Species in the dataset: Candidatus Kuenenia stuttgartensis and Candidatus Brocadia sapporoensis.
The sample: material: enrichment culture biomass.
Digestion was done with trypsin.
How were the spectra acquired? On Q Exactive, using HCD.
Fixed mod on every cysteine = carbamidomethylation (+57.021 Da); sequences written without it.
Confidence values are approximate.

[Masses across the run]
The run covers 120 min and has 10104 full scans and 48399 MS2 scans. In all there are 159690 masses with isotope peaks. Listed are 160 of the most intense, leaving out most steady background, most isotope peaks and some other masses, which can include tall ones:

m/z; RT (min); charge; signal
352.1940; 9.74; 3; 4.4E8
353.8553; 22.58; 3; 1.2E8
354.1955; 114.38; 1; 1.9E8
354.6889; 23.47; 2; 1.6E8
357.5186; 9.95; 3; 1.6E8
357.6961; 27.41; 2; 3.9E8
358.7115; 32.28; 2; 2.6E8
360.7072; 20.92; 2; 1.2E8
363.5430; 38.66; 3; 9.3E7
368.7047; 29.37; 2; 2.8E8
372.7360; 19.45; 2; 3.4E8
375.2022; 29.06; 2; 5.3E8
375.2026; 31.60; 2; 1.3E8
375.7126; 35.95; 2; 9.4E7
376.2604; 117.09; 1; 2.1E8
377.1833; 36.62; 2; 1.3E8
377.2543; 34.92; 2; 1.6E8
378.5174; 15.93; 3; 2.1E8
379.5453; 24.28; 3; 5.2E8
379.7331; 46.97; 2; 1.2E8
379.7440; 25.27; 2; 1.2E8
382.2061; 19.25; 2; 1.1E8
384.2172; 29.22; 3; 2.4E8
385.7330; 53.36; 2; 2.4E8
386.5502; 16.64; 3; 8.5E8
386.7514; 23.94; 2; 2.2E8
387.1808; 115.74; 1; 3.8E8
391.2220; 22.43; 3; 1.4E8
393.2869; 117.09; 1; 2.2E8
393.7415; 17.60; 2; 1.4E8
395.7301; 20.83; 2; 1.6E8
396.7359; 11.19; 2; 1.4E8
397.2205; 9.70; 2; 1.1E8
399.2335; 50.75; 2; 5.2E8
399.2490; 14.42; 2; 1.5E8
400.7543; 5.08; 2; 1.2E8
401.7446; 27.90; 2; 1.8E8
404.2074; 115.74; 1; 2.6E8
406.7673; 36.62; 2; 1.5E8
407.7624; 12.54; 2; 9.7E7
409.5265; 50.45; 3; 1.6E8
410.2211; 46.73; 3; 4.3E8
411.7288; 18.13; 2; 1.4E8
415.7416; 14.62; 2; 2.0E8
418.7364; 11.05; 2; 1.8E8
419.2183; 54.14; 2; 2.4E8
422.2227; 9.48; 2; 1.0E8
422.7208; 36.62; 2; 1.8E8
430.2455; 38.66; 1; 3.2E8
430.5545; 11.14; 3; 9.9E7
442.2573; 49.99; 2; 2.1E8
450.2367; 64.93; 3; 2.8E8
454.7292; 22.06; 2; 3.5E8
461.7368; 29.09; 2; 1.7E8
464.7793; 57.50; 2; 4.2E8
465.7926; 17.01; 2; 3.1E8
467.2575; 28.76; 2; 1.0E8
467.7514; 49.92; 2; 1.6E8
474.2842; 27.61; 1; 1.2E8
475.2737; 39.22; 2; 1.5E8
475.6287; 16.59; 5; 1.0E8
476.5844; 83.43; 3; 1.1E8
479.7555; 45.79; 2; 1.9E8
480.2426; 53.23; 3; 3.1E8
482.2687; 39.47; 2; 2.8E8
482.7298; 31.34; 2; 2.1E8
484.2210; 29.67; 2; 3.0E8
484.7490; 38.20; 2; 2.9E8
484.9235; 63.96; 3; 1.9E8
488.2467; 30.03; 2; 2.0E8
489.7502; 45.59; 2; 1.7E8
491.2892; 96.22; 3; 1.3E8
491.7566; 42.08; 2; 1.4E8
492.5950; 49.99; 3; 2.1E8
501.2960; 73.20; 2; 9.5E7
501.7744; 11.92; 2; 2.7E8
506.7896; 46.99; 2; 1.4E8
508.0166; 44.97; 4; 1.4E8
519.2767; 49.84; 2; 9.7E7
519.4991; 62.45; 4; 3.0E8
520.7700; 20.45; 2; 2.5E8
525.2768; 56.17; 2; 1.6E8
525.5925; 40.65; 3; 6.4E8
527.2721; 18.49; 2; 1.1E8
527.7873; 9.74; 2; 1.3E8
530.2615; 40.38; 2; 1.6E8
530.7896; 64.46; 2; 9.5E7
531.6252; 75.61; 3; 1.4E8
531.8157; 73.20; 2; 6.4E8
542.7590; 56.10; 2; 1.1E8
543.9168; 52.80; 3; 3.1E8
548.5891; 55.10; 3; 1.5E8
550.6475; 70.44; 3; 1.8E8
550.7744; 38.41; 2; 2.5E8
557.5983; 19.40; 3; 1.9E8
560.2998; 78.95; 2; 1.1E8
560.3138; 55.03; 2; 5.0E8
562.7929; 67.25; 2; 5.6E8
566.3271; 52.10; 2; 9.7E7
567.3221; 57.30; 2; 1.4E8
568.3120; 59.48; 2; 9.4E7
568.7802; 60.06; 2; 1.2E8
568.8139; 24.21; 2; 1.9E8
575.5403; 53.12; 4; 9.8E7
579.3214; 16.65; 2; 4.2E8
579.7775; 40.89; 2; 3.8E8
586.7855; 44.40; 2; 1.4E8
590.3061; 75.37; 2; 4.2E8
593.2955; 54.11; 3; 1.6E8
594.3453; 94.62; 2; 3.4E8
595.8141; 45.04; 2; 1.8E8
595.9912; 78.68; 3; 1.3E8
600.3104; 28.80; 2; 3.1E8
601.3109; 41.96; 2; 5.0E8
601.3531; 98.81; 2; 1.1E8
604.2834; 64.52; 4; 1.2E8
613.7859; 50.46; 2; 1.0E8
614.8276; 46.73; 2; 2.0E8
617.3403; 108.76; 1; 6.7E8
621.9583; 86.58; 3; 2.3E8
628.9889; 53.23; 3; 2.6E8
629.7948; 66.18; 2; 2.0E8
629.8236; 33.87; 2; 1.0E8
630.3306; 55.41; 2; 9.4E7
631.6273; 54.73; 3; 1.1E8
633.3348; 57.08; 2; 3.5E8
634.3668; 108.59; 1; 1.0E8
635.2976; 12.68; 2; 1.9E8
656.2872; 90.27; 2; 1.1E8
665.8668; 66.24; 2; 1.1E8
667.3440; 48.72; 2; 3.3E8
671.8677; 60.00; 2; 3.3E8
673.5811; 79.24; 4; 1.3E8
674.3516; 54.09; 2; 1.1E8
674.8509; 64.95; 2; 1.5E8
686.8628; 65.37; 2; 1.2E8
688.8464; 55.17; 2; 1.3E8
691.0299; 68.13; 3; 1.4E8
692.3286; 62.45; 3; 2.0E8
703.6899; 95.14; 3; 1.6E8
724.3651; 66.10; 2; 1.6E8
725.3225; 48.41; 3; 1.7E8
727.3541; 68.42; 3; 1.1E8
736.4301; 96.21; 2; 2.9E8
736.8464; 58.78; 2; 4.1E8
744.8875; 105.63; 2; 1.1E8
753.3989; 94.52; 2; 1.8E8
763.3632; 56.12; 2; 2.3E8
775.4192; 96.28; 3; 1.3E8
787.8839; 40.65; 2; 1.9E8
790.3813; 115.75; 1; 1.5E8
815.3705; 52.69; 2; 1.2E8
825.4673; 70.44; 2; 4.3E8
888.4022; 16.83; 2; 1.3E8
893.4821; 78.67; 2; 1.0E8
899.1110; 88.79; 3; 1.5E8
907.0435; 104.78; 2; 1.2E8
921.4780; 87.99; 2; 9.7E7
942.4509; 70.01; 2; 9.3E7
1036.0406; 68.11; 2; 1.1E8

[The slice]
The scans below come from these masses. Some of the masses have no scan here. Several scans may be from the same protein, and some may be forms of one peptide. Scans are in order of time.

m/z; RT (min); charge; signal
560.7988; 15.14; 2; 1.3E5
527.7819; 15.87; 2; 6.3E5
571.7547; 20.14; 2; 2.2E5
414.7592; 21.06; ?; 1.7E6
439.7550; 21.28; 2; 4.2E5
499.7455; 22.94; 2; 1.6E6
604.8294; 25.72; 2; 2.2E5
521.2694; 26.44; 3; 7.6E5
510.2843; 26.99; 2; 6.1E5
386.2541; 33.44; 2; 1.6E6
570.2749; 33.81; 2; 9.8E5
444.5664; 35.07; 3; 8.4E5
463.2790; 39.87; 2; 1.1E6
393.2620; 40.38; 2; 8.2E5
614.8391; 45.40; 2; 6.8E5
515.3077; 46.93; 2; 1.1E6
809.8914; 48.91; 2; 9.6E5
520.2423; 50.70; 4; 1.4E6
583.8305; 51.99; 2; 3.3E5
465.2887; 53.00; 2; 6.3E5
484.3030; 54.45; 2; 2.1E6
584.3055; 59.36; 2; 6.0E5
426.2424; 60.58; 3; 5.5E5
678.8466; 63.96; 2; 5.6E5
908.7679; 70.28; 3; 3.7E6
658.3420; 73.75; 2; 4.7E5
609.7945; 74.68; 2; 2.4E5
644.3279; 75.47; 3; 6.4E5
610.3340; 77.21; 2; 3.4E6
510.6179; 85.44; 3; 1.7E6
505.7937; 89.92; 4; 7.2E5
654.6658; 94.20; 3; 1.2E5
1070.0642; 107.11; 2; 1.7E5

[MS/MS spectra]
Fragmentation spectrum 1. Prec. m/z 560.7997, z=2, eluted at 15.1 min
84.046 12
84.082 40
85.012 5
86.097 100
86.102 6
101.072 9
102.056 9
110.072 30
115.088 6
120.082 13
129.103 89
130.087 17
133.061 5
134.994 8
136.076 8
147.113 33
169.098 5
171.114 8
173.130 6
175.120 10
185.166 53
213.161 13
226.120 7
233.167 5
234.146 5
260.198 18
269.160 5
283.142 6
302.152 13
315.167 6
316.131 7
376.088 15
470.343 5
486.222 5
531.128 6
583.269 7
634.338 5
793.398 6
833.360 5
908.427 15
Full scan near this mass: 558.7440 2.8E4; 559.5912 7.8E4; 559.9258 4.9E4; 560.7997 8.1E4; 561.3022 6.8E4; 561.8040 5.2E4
First choice: IVDSGGSATVSK
Confidence in the match: 0.70
Assigned peaks: imm(K-NH3) = 84.08, imm(L/I) = 86.10, y1-H2O = 129.10, y1-NH3 = 130.09, y1 = 147.11, a2 = 185.17, b2 = 213.16, y2 = 234.15, y9 = 793.40, y10 = 908.43

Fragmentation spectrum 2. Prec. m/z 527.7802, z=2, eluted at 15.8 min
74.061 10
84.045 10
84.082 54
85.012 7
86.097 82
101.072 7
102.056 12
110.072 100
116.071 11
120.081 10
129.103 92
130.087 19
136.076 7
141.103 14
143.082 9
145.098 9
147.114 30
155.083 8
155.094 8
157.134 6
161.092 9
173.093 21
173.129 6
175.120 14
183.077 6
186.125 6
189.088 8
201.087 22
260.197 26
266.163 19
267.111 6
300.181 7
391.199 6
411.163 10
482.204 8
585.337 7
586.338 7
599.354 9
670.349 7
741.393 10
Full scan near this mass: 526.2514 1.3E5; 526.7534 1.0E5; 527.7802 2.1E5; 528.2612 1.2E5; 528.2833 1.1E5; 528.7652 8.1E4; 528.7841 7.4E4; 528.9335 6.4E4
First choice: EALAGHTDIK
Confidence in the match: 0.99
Assigned peaks: imm(T) = 74.06, imm(E-H2O) = 84.05, imm(K-NH3) = 84.08, imm(L/I) = 86.10, a1 = 102.06, imm(H) = 110.07, y1-H2O = 129.10, y1-NH3 = 130.09, y1 = 147.11, a2 = 173.09, b2-H2O = 183.08, b2 = 201.09, y2 = 260.20, GHTD internal = 411.16, y6 = 670.35, y7 = 741.39

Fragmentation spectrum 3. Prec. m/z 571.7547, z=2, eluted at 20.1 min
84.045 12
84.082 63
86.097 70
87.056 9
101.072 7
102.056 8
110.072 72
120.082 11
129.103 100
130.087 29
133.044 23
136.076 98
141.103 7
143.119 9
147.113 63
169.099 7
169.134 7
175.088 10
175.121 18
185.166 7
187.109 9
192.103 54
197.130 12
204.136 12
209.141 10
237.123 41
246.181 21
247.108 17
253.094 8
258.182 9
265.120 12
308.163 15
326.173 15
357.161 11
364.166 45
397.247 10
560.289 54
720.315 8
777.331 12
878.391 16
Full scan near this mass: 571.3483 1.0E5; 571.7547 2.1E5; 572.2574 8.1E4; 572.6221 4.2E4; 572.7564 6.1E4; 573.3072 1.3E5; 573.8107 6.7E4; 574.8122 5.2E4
First choice: YTTGCPVCGK
Confidence in the match: 0.99
Assigned peaks: imm(K-NH3) = 84.08, y1-H2O = 129.10, y1-NH3 = 130.09, imm(C(cam)) = 133.04, imm(Y) = 136.08, y1 = 147.11, PV-CO internal = 169.13, y2-NH3 = 187.11, PV internal = 197.13, y2 = 204.14, a2 = 237.12, b2-H2O = 247.11, b2 = 265.12, CPV internal = 357.16, y3 = 364.17, y5 = 560.29, y6 = 720.32, y8 = 878.39

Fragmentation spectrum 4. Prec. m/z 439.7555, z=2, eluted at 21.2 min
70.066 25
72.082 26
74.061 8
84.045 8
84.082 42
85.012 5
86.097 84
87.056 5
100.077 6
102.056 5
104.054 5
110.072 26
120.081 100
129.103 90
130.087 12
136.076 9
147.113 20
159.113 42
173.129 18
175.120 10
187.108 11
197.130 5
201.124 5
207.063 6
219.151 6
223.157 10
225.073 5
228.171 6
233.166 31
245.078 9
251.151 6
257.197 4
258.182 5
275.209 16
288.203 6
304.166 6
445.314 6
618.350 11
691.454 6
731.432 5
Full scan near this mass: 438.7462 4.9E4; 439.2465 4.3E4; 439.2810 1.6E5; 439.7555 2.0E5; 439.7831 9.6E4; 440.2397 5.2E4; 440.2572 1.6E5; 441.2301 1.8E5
First choice: FLDEVKK
Confidence in the match: 0.95
Assigned peaks: imm(V) = 72.08, imm(E-H2O) = 84.05, imm(K-NH3) = 84.08, imm(L/I) = 86.10, imm(E) = 102.06, imm(F) = 120.08, y1-H2O = 129.10, y1-NH3 = 130.09, y1 = 147.11, VK internal = 228.17, a2 = 233.17, DE internal = 245.08, y2-H2O = 257.20, y2-NH3 = 258.18, y2 = 275.21, y5 = 618.35, y6 = 731.43

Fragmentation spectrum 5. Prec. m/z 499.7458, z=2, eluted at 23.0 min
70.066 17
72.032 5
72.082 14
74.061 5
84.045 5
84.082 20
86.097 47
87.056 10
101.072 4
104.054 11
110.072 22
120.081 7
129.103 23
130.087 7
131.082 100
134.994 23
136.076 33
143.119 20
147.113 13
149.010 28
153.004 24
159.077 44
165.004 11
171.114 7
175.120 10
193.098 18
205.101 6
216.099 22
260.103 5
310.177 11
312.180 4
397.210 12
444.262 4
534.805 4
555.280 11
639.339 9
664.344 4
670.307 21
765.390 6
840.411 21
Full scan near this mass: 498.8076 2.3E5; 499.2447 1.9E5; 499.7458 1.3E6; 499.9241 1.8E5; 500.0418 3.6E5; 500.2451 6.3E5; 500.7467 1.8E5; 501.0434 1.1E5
First choice: SAGLDSASYK
Confidence in the match: 0.99
Assigned peaks: imm(K-NH3) = 84.08, imm(L/I) = 86.10, y1-H2O = 129.10, y1-NH3 = 130.09, a2 = 131.08, imm(Y) = 136.08, GL-CO internal = 143.12, y1 = 147.11, b2 = 159.08, GL internal = 171.11, b3 = 216.10, y2 = 310.18, y3 = 397.21, y5 = 555.28, y6 = 670.31, y8 = 840.41

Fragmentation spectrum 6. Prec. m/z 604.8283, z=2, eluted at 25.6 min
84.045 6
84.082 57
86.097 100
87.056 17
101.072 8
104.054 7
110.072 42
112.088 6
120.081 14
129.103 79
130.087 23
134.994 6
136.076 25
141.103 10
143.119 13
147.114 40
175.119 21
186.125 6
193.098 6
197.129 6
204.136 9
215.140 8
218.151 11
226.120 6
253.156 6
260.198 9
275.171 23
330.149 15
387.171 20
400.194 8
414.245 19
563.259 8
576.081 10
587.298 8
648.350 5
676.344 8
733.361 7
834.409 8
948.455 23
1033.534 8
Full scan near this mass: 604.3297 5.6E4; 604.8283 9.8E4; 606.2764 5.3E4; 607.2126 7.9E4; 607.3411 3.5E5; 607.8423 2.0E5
First choice: RNEYLGTNLK as its M+1 isotope
Confidence in the match: 0.99
Assigned peaks: imm(E-H2O) = 84.05, imm(K-NH3) = 84.08, imm(L/I) = 86.10, imm(N) = 87.06, imm(R-NH3) = 112.09, y1-H2O = 129.10, y1-NH3 = 130.09, imm(Y) = 136.08, y1 = 147.11, y2 = 260.20, b3 = 400.19, b4 = 563.26, a5 = 648.35, b5 = 676.34, b6 = 733.36, b7 = 834.41, b8 = 948.46, y9-H2O = 1033.53

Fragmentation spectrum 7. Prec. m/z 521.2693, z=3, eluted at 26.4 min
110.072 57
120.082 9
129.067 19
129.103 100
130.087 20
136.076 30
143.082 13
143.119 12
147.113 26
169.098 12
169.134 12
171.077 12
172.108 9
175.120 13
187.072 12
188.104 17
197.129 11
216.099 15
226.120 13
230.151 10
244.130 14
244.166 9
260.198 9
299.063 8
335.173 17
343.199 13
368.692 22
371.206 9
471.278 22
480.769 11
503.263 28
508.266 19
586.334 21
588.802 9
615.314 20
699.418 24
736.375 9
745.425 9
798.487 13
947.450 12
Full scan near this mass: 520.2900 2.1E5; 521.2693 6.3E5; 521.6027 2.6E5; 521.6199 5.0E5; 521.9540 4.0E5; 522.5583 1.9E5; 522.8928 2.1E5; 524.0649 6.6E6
First choice: NTGLTKEEYEHIK
Confidence in the match: 0.90
Assigned peaks: imm(H) = 110.07, y1-H2O = 129.10, y1-NH3 = 130.09, imm(Y) = 136.08, y1 = 147.11, a2 = 188.10, b2 = 216.10, y2 = 260.20, y9++ = 588.80, y7 = 947.45
Likely also present: RVDHVEIVPGNAEK [z=3] - b3 = 371.21, b4 = 508.27, y6 = 615.31, b6 = 736.38

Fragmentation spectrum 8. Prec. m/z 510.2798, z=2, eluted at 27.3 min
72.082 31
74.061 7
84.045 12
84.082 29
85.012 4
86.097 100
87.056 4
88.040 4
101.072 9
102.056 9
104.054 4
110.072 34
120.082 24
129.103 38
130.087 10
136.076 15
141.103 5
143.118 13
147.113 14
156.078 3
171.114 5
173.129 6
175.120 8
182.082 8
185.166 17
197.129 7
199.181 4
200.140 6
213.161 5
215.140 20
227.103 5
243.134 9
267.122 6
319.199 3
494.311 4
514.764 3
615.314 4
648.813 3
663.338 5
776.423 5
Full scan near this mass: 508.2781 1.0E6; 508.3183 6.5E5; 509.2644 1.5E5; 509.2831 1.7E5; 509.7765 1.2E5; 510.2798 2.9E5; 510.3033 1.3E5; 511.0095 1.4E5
First choice: LEIDTQATK as its M+1 isotope
Confidence in the match: 0.70
Assigned peaks: imm(T) = 74.06, imm(E-H2O) = 84.05, imm(K-NH3) = 84.08, imm(L/I) = 86.10, imm(D) = 88.04, imm(Q) = 101.07, imm(E) = 102.06, y1-H2O = 129.10, y1-NH3 = 130.09, y1 = 147.11, a2 = 215.14, b2 = 243.13, y3 = 319.20, y6 = 663.34, y7 = 776.42

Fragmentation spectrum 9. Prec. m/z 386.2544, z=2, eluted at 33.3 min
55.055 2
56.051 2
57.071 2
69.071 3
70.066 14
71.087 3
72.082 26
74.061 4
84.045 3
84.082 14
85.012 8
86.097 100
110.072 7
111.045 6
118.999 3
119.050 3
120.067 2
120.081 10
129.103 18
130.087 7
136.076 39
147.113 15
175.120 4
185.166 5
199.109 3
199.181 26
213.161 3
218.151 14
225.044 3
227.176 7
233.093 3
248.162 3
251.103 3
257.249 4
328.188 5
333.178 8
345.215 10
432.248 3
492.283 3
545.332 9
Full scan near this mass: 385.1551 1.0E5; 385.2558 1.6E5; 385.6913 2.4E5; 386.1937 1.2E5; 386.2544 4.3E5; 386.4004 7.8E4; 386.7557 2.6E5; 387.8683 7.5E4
First choice: IILVDAK
Confidence in the match: 0.98
Assigned peaks: imm(V) = 72.08, imm(K-NH3) = 84.08, imm(L/I) = 86.10, y1-H2O = 129.10, y1-NH3 = 130.09, y1 = 147.11, LV-CO internal = 185.17, a2 = 199.18, LV internal = 213.16, y2 = 218.15, b2 = 227.18, LVD internal = 328.19, y3 = 333.18, y4 = 432.25, y5 = 545.33

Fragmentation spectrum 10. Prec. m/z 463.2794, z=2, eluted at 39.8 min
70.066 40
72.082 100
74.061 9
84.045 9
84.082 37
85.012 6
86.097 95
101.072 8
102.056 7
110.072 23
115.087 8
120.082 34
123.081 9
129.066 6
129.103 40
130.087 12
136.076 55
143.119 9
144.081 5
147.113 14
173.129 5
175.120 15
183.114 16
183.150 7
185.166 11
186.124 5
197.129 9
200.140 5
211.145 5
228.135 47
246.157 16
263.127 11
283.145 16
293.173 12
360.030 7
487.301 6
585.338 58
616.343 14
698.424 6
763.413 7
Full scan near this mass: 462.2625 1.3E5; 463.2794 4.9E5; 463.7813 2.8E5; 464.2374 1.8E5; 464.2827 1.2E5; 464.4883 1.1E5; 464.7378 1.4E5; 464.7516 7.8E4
First choice: GAVIPLEAR
Confidence in the match: 0.99
Assigned peaks: imm(P) = 70.07, imm(V) = 72.08, imm(E-H2O) = 84.05, imm(L/I) = 86.10, a2 = 101.07, imm(E) = 102.06, b2 = 129.07, y1 = 175.12, IP-CO internal = 183.15, a3 = 200.14, IP internal = 211.15, b3 = 228.14, y2 = 246.16, y5++ = 293.17, y5 = 585.34, y6 = 698.42

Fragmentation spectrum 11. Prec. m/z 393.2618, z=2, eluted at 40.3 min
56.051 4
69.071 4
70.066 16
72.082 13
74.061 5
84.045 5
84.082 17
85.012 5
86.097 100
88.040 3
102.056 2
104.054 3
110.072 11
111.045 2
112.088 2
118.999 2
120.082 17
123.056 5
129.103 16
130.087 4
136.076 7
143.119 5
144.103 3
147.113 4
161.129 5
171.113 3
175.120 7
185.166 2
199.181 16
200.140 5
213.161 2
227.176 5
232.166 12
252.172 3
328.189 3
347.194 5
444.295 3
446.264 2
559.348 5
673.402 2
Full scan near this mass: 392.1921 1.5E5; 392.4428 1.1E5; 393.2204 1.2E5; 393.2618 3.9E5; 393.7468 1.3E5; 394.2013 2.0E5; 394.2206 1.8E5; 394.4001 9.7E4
First choice: unassigned

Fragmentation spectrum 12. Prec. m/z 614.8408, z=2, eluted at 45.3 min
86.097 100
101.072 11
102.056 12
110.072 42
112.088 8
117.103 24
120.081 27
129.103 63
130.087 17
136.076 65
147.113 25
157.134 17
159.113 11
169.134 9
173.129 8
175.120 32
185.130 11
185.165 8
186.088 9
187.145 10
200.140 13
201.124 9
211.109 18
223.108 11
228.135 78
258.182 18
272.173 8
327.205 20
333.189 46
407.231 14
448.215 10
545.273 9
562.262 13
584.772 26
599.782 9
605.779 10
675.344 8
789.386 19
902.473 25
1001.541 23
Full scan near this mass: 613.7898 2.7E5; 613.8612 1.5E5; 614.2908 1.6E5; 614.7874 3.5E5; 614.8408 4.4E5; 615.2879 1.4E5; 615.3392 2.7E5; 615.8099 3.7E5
First choice: VQVLNINN[+0.9840]GTR
Confidence in the match: 0.99
Assigned peaks: imm(L/I) = 86.10, imm(Q) = 101.07, imm(R-NH3) = 112.09, y1 = 175.12, a2 = 200.14, b2-NH3 = 211.11, b2 = 228.14, b3 = 327.21, y3 = 333.19, y4 = 448.22, y5 = 562.26, y6 = 675.34, y7 = 789.39, y8 = 902.47, y9 = 1001.54

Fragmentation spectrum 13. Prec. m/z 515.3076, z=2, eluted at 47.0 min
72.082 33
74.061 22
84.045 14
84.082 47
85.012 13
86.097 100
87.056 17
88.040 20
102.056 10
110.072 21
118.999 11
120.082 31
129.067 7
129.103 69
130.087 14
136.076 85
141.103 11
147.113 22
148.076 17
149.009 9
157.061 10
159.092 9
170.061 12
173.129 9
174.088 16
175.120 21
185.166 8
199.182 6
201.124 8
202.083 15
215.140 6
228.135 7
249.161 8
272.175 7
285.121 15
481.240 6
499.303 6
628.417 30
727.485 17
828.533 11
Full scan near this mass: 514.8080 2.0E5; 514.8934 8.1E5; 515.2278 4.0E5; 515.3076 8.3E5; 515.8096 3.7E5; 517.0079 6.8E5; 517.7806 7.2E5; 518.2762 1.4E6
First choice: NSTVINIIR
Confidence in the match: 0.85
Assigned peaks: imm(V) = 72.08, imm(T) = 74.06, imm(L/I) = 86.10, a1 = 87.06, a2 = 174.09, y1 = 175.12, b2 = 202.08, b3-H2O = 285.12, y5 = 628.42, y6 = 727.49, y7 = 828.53

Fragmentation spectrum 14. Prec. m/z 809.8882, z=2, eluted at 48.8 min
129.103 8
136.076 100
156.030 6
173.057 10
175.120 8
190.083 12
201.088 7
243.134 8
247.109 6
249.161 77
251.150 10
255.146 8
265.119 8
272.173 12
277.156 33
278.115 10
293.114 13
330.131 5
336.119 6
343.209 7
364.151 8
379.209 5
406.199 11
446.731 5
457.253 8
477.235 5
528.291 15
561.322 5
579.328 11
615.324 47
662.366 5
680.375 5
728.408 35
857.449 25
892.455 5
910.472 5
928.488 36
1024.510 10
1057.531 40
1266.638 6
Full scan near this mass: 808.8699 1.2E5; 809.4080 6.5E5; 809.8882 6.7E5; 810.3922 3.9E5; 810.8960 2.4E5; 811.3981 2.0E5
First choice: IHGATVTETNLEYNG
Confidence in the match: 0.99
Assigned peaks: imm(Y) = 136.08, y2-NH3 = 173.06, y2 = 190.08, b2 = 251.15, y3-NH3 = 336.12, b4 = 379.21, LEY internal = 406.20, b9-H2O++ = 446.73, b6-H2O = 561.32, b6 = 579.33, b7-H2O = 662.37, b7 = 680.38, b9-H2O = 892.46, b9 = 910.47, b10 = 1024.51, b12 = 1266.64

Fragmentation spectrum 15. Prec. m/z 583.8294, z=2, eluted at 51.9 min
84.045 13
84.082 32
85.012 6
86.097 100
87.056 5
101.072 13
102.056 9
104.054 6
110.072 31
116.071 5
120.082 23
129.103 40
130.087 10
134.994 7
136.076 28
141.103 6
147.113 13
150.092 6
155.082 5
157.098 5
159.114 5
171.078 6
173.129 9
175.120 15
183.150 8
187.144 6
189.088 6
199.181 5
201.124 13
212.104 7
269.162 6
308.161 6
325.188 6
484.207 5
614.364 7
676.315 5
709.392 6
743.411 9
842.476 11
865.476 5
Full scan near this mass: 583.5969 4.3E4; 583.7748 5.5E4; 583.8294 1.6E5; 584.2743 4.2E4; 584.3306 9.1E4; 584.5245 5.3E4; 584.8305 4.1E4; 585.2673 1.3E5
First choice: NPLVEQSLPR[+14.0157]
Confidence in the match: 0.20
Also possible: NPLVE[+14.0157]QSLPR, probability 0.05
Assigned peaks for the leading candidate: imm(E-H2O) = 84.05, imm(L/I) = 86.10, a1 = 87.06, imm(Q) = 101.07, imm(E) = 102.06, b2 = 212.10, y2-NH3 = 269.16, b3-NH3 = 308.16, b3 = 325.19, y5 = 614.36, y6 = 743.41, y7 = 842.48

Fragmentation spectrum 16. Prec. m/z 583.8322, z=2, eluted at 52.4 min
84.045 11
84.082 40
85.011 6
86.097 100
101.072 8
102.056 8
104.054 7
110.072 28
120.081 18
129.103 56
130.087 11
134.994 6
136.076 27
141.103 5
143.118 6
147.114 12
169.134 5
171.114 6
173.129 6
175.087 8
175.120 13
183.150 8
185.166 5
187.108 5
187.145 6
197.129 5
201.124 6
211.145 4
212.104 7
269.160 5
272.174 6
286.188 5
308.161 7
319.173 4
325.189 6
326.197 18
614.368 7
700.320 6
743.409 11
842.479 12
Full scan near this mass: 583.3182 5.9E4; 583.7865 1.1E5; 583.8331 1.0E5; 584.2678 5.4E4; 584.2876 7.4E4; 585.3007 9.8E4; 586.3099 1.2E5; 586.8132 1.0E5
First choice: NPLVE[+14.0157]QSLPR
Confidence in the match: 0.30
Also possible: NPLVEQSLPR[+14.0157], probability 0.20
Assigned peaks for the leading candidate: imm(Q-NH3) = 84.05, imm(L/I) = 86.10, imm(Q) = 101.07, y1 = 175.12, b2 = 212.10, y2 = 272.17, b3-NH3 = 308.16, b3 = 325.19, y6 = 743.41, y7 = 842.48

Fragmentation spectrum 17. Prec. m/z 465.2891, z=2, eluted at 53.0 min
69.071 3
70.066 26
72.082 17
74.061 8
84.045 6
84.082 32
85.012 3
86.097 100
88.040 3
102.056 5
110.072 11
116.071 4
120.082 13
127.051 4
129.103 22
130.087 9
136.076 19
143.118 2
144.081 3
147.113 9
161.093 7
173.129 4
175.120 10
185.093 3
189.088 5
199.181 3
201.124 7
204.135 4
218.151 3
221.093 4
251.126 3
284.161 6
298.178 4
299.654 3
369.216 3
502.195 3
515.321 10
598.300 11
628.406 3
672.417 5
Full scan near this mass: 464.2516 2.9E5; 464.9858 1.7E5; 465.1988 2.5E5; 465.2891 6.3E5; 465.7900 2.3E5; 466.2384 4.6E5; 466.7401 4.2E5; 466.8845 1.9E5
First choice: TSLLPSLAK
Confidence in the match: 0.99
Assigned peaks: imm(P) = 70.07, a1 = 74.06, imm(K-NH3) = 84.08, imm(L/I) = 86.10, y1-H2O = 129.10, y1-NH3 = 130.09, y1 = 147.11, a2 = 161.09, PS internal = 185.09, b2 = 189.09, y2-NH3 = 201.12, y2 = 218.15, b3-H2O = 284.16, LPS internal = 298.18, PSLA internal = 369.22, y5 = 515.32, y6 = 628.41

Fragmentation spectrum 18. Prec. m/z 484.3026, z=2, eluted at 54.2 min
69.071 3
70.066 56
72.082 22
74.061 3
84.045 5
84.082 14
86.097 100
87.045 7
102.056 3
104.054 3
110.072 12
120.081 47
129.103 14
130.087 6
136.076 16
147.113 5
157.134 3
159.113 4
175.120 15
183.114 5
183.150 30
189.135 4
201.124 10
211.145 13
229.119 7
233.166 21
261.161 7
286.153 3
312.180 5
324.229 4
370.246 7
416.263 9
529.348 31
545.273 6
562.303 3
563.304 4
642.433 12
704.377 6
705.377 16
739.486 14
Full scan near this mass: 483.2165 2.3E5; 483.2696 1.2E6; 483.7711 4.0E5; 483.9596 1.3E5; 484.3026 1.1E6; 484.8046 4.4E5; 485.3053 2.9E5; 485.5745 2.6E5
First choice: IDPILLQR
Confidence in the match: 0.99
Assigned peaks: imm(P) = 70.07, imm(Q-NH3) = 84.05, imm(L/I) = 86.10, y1 = 175.12, PI-CO internal = 183.15, a2 = 201.12, PI internal = 211.15, b2 = 229.12, y2-NH3 = 286.15, PIL internal = 324.23, y6++ = 370.25, y3 = 416.26, y4 = 529.35, y5 = 642.43, y6 = 739.49

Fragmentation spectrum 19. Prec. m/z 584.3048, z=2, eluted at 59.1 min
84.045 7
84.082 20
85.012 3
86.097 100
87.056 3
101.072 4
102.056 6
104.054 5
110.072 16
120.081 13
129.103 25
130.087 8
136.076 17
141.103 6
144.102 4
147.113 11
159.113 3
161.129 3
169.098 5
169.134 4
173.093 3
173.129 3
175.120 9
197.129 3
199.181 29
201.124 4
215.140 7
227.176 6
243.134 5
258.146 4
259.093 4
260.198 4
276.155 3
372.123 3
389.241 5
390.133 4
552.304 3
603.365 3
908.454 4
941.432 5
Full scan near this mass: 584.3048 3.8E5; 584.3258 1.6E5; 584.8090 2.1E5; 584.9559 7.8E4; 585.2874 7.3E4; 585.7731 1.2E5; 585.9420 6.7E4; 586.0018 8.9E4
First choice: LIEEMYLEK
Confidence in the match: 0.99
Assigned peaks: imm(E-H2O) = 84.05, imm(K-NH3) = 84.08, imm(L/I) = 86.10, imm(E) = 102.06, imm(M) = 104.05, y1-H2O = 129.10, y1-NH3 = 130.09, imm(Y) = 136.08, y1 = 147.11, a2 = 199.18, IE-CO internal = 215.14, b2 = 227.18, IE internal = 243.13, y2-H2O = 258.15, EE internal = 259.09, y2 = 276.16, EEM-H2O internal = 372.12, y3 = 389.24, EEM internal = 390.13, y4 = 552.30, y7 = 941.43

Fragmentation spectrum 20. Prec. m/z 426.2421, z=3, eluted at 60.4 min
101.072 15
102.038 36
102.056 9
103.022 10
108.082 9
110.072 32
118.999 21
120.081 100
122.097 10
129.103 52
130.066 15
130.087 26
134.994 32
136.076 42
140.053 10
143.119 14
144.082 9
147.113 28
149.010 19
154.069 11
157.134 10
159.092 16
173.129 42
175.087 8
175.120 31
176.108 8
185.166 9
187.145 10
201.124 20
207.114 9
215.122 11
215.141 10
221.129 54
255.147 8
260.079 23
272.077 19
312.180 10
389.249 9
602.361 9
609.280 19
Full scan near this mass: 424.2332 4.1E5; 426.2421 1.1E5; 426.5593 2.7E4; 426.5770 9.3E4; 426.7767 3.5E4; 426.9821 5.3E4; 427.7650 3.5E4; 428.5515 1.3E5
First choice: TFSIVNHAFLK
Confidence in the match: 0.60
Assigned peaks: imm(H) = 110.07, imm(F) = 120.08, y1-H2O = 129.10, y1-NH3 = 130.09, y1 = 147.11, a2 = 221.13

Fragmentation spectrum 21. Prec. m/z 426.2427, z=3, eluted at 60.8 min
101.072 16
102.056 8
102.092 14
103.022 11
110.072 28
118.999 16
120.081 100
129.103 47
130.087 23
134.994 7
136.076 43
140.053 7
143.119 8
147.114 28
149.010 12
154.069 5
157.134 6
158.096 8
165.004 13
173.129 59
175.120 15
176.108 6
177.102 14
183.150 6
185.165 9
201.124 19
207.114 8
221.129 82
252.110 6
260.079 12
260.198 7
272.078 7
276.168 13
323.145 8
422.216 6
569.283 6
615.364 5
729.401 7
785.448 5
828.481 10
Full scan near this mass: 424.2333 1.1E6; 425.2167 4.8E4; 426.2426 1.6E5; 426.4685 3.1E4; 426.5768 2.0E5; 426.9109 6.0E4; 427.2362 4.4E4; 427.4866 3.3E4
First choice: TFSIVNHAFLK
Confidence in the match: 0.99
Assigned peaks: imm(H) = 110.07, imm(F) = 120.08, y1-H2O = 129.10, y1-NH3 = 130.09, y1 = 147.11, SI-CO internal = 173.13, SI internal = 201.12, a2 = 221.13, NH internal = 252.11, y2 = 260.20, NHA internal = 323.15, VNHA internal = 422.22, y5 = 615.36, y7 = 828.48

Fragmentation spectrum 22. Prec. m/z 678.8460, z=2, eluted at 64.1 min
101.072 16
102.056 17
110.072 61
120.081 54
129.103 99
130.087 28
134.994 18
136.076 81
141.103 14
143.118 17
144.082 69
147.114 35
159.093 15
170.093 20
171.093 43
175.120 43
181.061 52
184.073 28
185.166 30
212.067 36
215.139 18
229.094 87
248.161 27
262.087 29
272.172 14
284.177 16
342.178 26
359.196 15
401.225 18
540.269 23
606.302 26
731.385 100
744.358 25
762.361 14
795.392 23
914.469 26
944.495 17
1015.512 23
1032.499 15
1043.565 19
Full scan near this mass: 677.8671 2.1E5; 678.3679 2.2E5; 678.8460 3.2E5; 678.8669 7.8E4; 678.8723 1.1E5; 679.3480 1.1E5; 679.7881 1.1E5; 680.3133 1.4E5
First choice: NNLTGLGFYETK
Confidence in the match: 0.99
Assigned peaks: imm(E) = 102.06, imm(F) = 120.08, y1-H2O = 129.10, y1-NH3 = 130.09, imm(Y) = 136.08, y1 = 147.11, b2-NH3 = 212.07, b2 = 229.09, y2 = 248.16, b3 = 342.18, y3-H2O = 359.20, y4 = 540.27, y6 = 744.36, y8 = 914.47, y9 = 1015.51

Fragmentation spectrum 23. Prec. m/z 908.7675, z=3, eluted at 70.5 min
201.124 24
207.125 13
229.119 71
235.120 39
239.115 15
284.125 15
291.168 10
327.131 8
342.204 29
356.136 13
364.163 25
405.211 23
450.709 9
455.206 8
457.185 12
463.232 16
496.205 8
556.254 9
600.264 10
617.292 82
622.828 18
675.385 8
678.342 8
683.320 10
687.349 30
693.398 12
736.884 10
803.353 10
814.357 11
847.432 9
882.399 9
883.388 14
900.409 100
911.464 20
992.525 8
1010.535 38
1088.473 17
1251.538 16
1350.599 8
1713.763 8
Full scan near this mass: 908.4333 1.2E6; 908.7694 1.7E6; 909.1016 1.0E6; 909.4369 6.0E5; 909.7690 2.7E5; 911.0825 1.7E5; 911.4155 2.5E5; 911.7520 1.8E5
First choice: no confident match

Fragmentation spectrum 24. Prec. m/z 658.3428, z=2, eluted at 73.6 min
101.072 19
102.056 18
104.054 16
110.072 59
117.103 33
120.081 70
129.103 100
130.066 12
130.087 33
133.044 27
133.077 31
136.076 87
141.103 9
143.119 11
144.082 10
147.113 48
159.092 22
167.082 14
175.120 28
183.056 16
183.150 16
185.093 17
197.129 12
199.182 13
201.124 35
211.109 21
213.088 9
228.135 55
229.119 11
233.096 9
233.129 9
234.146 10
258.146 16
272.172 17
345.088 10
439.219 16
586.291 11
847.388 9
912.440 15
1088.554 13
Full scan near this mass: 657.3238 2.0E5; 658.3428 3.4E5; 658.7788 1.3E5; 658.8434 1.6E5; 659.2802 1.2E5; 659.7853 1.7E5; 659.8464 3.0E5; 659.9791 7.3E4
First choice: VQIQNFFYEK
Confidence in the match: 0.99
Assigned peaks: imm(Q) = 101.07, imm(E) = 102.06, imm(F) = 120.08, y1-H2O = 129.10, y1-NH3 = 130.09, imm(Y) = 136.08, y1 = 147.11, b2-NH3 = 211.11, b2 = 228.14, y2-H2O = 258.15, y3 = 439.22, y4 = 586.29, y6 = 847.39, y8 = 1088.55

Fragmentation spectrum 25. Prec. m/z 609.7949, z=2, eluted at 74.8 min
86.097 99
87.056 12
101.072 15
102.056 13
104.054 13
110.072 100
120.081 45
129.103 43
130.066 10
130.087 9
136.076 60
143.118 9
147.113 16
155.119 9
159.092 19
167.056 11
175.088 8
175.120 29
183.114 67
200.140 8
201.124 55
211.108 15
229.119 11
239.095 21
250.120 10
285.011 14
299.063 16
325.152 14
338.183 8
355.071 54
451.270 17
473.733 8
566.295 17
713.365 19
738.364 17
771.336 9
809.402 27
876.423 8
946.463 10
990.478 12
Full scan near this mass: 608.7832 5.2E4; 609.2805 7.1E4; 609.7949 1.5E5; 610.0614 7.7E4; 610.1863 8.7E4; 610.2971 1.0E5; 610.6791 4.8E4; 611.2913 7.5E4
First choice: EVNYFDIYR
Confidence in the match: 0.99
Assigned peaks: imm(L/I) = 86.10, imm(N) = 87.06, a1 = 102.06, imm(F) = 120.08, imm(Y) = 136.08, y1 = 175.12, a2 = 201.12, b2-H2O = 211.11, b2 = 229.12, b3-H2O = 325.15, y2 = 338.18, y3 = 451.27, y4 = 566.30, y5 = 713.37, y6 = 876.42, y7 = 990.48

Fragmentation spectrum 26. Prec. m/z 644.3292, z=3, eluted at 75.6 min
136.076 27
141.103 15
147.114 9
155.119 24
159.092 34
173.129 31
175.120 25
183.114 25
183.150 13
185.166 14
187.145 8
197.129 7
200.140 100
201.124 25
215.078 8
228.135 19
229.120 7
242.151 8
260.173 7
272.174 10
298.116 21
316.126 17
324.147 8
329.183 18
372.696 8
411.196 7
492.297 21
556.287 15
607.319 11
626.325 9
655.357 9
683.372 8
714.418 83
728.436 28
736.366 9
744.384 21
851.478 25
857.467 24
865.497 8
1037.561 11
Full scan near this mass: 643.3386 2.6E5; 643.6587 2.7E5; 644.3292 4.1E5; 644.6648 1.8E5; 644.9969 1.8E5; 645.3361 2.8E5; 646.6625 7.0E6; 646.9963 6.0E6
First choice: TSKSLGIVSDSSCRFER as its M+2 isotope
Confidence in the match: 0.25
Assigned peaks: b3++ = 159.09, y1 = 175.12, y4 = 607.32

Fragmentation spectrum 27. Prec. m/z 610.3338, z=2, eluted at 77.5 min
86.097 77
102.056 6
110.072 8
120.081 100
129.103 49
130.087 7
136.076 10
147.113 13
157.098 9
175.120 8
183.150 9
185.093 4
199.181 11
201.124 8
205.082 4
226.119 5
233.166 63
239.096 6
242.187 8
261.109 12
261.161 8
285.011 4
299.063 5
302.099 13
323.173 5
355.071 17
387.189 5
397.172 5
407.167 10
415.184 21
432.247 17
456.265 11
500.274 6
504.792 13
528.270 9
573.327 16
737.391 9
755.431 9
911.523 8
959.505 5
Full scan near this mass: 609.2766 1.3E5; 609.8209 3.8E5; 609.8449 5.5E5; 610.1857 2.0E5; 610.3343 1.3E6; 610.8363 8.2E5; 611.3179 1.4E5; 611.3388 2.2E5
First choice: GVDPLGLDFASK as its M+1 isotope
Confidence in the match: 0.25
Also possible: SGLELRETWK as its M+1 isotope, probability 0.10
Assigned peaks for the leading candidate: imm(L/I) = 86.10, imm(F) = 120.08, a2 = 129.10, y1-NH3 = 130.09, y1 = 147.11, b2 = 157.10, y7 = 737.39

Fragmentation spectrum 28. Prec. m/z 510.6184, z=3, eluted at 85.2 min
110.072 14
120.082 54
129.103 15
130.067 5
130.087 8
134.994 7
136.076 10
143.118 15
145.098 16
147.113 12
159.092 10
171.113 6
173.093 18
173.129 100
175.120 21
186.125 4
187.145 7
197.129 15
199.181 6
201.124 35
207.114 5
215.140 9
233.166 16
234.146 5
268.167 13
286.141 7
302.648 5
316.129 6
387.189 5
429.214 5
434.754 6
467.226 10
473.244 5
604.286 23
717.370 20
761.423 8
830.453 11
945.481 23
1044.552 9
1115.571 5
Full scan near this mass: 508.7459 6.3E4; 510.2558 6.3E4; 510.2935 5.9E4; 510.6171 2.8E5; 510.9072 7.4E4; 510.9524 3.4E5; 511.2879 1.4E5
First choice: SLLTAVDILHYER
Confidence in the match: 0.99
Assigned peaks: imm(H) = 110.07, imm(Y) = 136.08, AV-CO internal = 143.12, TA-CO internal = 145.10, AV internal = 171.11, TA internal = 173.09, a2 = 173.13, y1 = 175.12, LT-CO internal = 187.15, LT-H2O internal = 197.13, b2 = 201.12, LT internal = 215.14, AVD internal = 286.14, y4++ = 302.65, TAVD internal = 387.19, y3 = 467.23, y7++ = 473.24, y4 = 604.29, y5 = 717.37, y6 = 830.45, y7 = 945.48, y8 = 1044.55

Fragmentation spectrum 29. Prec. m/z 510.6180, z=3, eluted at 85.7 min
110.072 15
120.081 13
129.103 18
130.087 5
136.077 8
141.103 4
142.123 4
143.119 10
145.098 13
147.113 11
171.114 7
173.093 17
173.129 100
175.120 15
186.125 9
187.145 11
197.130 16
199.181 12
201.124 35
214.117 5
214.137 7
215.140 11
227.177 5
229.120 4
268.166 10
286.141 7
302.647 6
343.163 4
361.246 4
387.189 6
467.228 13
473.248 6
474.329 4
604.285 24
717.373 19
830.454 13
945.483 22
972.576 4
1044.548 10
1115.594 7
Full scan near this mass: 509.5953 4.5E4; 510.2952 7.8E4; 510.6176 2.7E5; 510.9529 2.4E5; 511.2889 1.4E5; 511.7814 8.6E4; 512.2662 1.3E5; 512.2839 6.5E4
The same precursor as scan 28 and at about the same time. Shared peaks include that scan's y3, y4, y4++, y5, y6, y7, y7++ and y8.
First choice: SLLTAVDILHYER
Confidence in the match: 0.99
Assigned peaks: imm(H) = 110.07, imm(Y) = 136.08, AV-CO internal = 143.12, TA-CO internal = 145.10, AV internal = 171.11, TA internal = 173.09, a2 = 173.13, y1 = 175.12, LT-CO internal = 187.15, LT-H2O internal = 197.13, LL-CO internal = 199.18, b2 = 201.12, LT internal = 215.14, LL internal = 227.18, DI internal = 229.12, AVD internal = 286.14, y4++ = 302.65, TAVD internal = 387.19, y3 = 467.23, y7++ = 473.25, y4 = 604.29, y5 = 717.37, y6 = 830.45, y7 = 945.48, y8 = 1044.55, y9 = 1115.59

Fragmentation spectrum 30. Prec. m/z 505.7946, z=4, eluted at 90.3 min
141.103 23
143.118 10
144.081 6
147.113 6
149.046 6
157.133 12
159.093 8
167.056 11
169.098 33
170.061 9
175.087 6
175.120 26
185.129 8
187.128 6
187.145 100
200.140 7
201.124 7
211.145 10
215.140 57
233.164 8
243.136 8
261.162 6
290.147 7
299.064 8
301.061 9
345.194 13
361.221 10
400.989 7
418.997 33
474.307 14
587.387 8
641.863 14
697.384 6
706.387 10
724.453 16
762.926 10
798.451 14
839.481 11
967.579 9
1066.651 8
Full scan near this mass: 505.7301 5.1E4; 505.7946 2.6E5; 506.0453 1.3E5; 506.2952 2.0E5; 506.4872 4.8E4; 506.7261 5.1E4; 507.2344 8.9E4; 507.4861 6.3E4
First choice: TLIPALESEVKN[+0.9840]HLISVR
Confidence in the match: 0.99
Assigned peaks: PA-CO internal = 141.10, AL-CO internal = 157.13, PA internal = 169.10, y1 = 175.12, AL internal = 185.13, a2 = 187.15, IS internal = 201.12, IP internal = 211.15, b2 = 215.14, LE internal = 243.14, y3 = 361.22, y4 = 474.31, y5 = 587.39, y11++ = 641.86, y12-H2O++ = 697.38, y12++ = 706.39, y6 = 724.45, y13++ = 762.93, y14++ = 798.45, y7 = 839.48, y8 = 967.58, y9 = 1066.65

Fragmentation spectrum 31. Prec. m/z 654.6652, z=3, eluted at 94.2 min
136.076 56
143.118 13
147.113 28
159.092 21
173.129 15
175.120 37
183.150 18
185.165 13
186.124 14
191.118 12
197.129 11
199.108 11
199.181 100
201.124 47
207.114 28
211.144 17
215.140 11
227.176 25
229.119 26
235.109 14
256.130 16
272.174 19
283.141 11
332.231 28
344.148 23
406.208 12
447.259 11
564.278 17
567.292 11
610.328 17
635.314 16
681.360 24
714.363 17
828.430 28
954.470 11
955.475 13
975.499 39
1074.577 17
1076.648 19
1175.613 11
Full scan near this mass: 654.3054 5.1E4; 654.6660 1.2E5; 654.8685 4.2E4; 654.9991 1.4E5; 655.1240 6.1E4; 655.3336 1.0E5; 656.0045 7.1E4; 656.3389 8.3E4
First choice: LLDDLGCTVFFAYDGKK
Confidence in the match: 0.99
Assigned peaks: imm(Y) = 136.08, y1 = 147.11, TV-CO internal = 173.13, GK internal = 186.12, a2 = 199.18, TV internal = 201.12, AY-CO internal = 207.11, b2 = 227.18, LD internal = 229.12, AY internal = 235.11, y3 = 332.23, LDD internal = 344.15, y7-NH3++ = 406.21, y4 = 447.26, y5 = 610.33, y6 = 681.36, y7 = 828.43, y8 = 975.50, y9 = 1074.58, y10 = 1175.61

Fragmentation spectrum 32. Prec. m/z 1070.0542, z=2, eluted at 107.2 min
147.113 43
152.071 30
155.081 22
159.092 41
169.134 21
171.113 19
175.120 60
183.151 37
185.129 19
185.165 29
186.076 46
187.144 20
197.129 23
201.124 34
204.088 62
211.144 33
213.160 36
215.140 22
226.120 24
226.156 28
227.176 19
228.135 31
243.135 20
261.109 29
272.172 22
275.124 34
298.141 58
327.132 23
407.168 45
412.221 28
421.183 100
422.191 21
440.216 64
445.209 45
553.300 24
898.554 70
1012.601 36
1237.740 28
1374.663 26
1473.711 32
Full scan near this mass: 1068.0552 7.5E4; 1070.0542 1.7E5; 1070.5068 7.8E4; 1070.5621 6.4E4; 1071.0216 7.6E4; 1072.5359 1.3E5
First choice: [-17.0265]-QNTILIVDDEENILNSLGR
Confidence in the match: 0.90
Assigned peaks: y1 = 175.12, b3 = 327.13, a4 = 412.22, b4 = 440.22, b5 = 553.30, y12 = 1374.66

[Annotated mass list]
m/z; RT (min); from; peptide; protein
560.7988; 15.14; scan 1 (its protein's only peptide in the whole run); IVDSGGSATVSK (uncertain); Fibronectin type-III domain-containing protein (Q1Q6Y8), if the peptide is right (rests on one peptide)
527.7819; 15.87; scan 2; EALAGHTDIK; Putative methyl-accepting chemotaxis protein (A0A6G7GWM3)
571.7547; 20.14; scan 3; YTTGCPVCGK; NTP pyrophosphohydrolase MazG-like domain-containing protein (Q1PXJ9)
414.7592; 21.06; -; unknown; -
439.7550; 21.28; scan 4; FLDEVKK; Uncharacterized protein (A0A2C9CEW1)
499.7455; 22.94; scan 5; SAGLDSASYK; Putative methyl-accepting chemotaxis protein (A0A6G7GWM3)
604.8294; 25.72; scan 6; RNEYLGTNLK as its M+1 isotope; Putative methyl-accepting chemotaxis protein (A0A6G7GWM3)
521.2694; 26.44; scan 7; NTGLTKEEYEHIK; Uncharacterized protein (A0A2C9CEW1)
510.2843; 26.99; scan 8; LEIDTQATK as its M+1 isotope (uncertain); Putative methyl-accepting chemotaxis protein (A0A6G7GWM3), if the peptide is right
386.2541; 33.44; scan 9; IILVDAK; panD
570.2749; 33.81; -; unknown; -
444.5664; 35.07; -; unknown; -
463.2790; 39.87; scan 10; GAVIPLEAR; Uncharacterized protein (A0A2C9CEW1)
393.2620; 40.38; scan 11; unknown; -
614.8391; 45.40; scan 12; VQVLNINN[+0.9840]GTR; panD
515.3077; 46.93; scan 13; NSTVINIIR; Uncharacterized protein (A0A2C9CEW1)
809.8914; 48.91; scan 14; IHGATVTETNLEYNG; panD
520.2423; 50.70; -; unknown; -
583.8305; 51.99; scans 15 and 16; NPLVE[+14.0157]QSLPR (only a guess); Putative methyl-accepting chemotaxis protein (A0A6G7GWM3), if the peptide is right
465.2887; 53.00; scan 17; TSLLPSLAK; pheT
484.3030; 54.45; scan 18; IDPILLQR; Putative methyl-accepting chemotaxis protein (A0A6G7GWM3)
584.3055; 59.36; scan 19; LIEEMYLEK; NTP pyrophosphohydrolase MazG-like domain-containing protein (Q1PXJ9)
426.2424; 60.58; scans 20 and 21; TFSIVNHAFLK; pheT
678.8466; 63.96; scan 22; NNLTGLGFYETK; pheT
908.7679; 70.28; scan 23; unknown; -
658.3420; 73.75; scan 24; VQIQNFFYEK; Putative methyl-accepting chemotaxis protein (A0A6G7GWM3)
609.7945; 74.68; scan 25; EVNYFDIYR; pheT
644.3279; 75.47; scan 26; TSKSLGIVSDSSCRFER as its M+2 isotope (only a guess); pheT, if the peptide is right
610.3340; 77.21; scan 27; GVDPLGLDFASK as its M+1 isotope (only a guess); pheT, if the peptide is right
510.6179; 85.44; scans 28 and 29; SLLTAVDILHYER; panD
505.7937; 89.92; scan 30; TLIPALESEVKN[+0.9840]HLISVR; Putative methyl-accepting chemotaxis protein (A0A6G7GWM3)
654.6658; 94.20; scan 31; LLDDLGCTVFFAYDGKK; Uncharacterized protein (A0A2C9CEW1)
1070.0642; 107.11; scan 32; [-17.0265]-QNTILIVDDEENILNSLGR; Uncharacterized protein (A0A2C9CEW1)

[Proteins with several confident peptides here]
- Scans 2, 5, 6, 18, 24 and 30: 6 peptides of Putative methyl-accepting chemotaxis protein (KsCSTR_43730, A0A6G7GWM3, Kuenenia stuttgartiensis). These scans cover residues 26-43, 48-57, 83-92, 129-138, 200-207 and 249-258 of its 336 residues. Scans 8, 15 and 16 may belong here too.
- Scans 3 and 19: 2 peptides of NTP pyrophosphohydrolase MazG-like domain-containing protein (KsCSTR_41810, Q1PXJ9, Kuenenia stuttgartiensis). These scans cover residues 9-17 and 78-87 of its 96 residues.
- Scans 4, 7, 10, 13, 31 and 32: 6 peptides of Uncharacterized protein (atoC_5, A0A2C9CEW1, Kuenenia stuttgartiensis). These scans cover residues 3-38, 65-71, 233-245, 261-269 and 286-294 of its 353 residues.
- Scans 9, 12, 14, 28 and 29: 4 peptides of Aspartate 1-decarboxylase (panD, Q1Q7I9, Kuenenia stuttgartiensis). These scans cover residues 10-24, 31-54 and 105-111 of its 120 residues.
- Scans 17, 21, 22 and 25: 4 peptides of Phenylalanine--tRNA ligase beta subunit (pheT, A0A6G7GQM1, Kuenenia stuttgartiensis). These scans cover residues 390-412, 438-446 and 612-620 of its 671 residues. Scans 20, 26 and 27 may belong here too.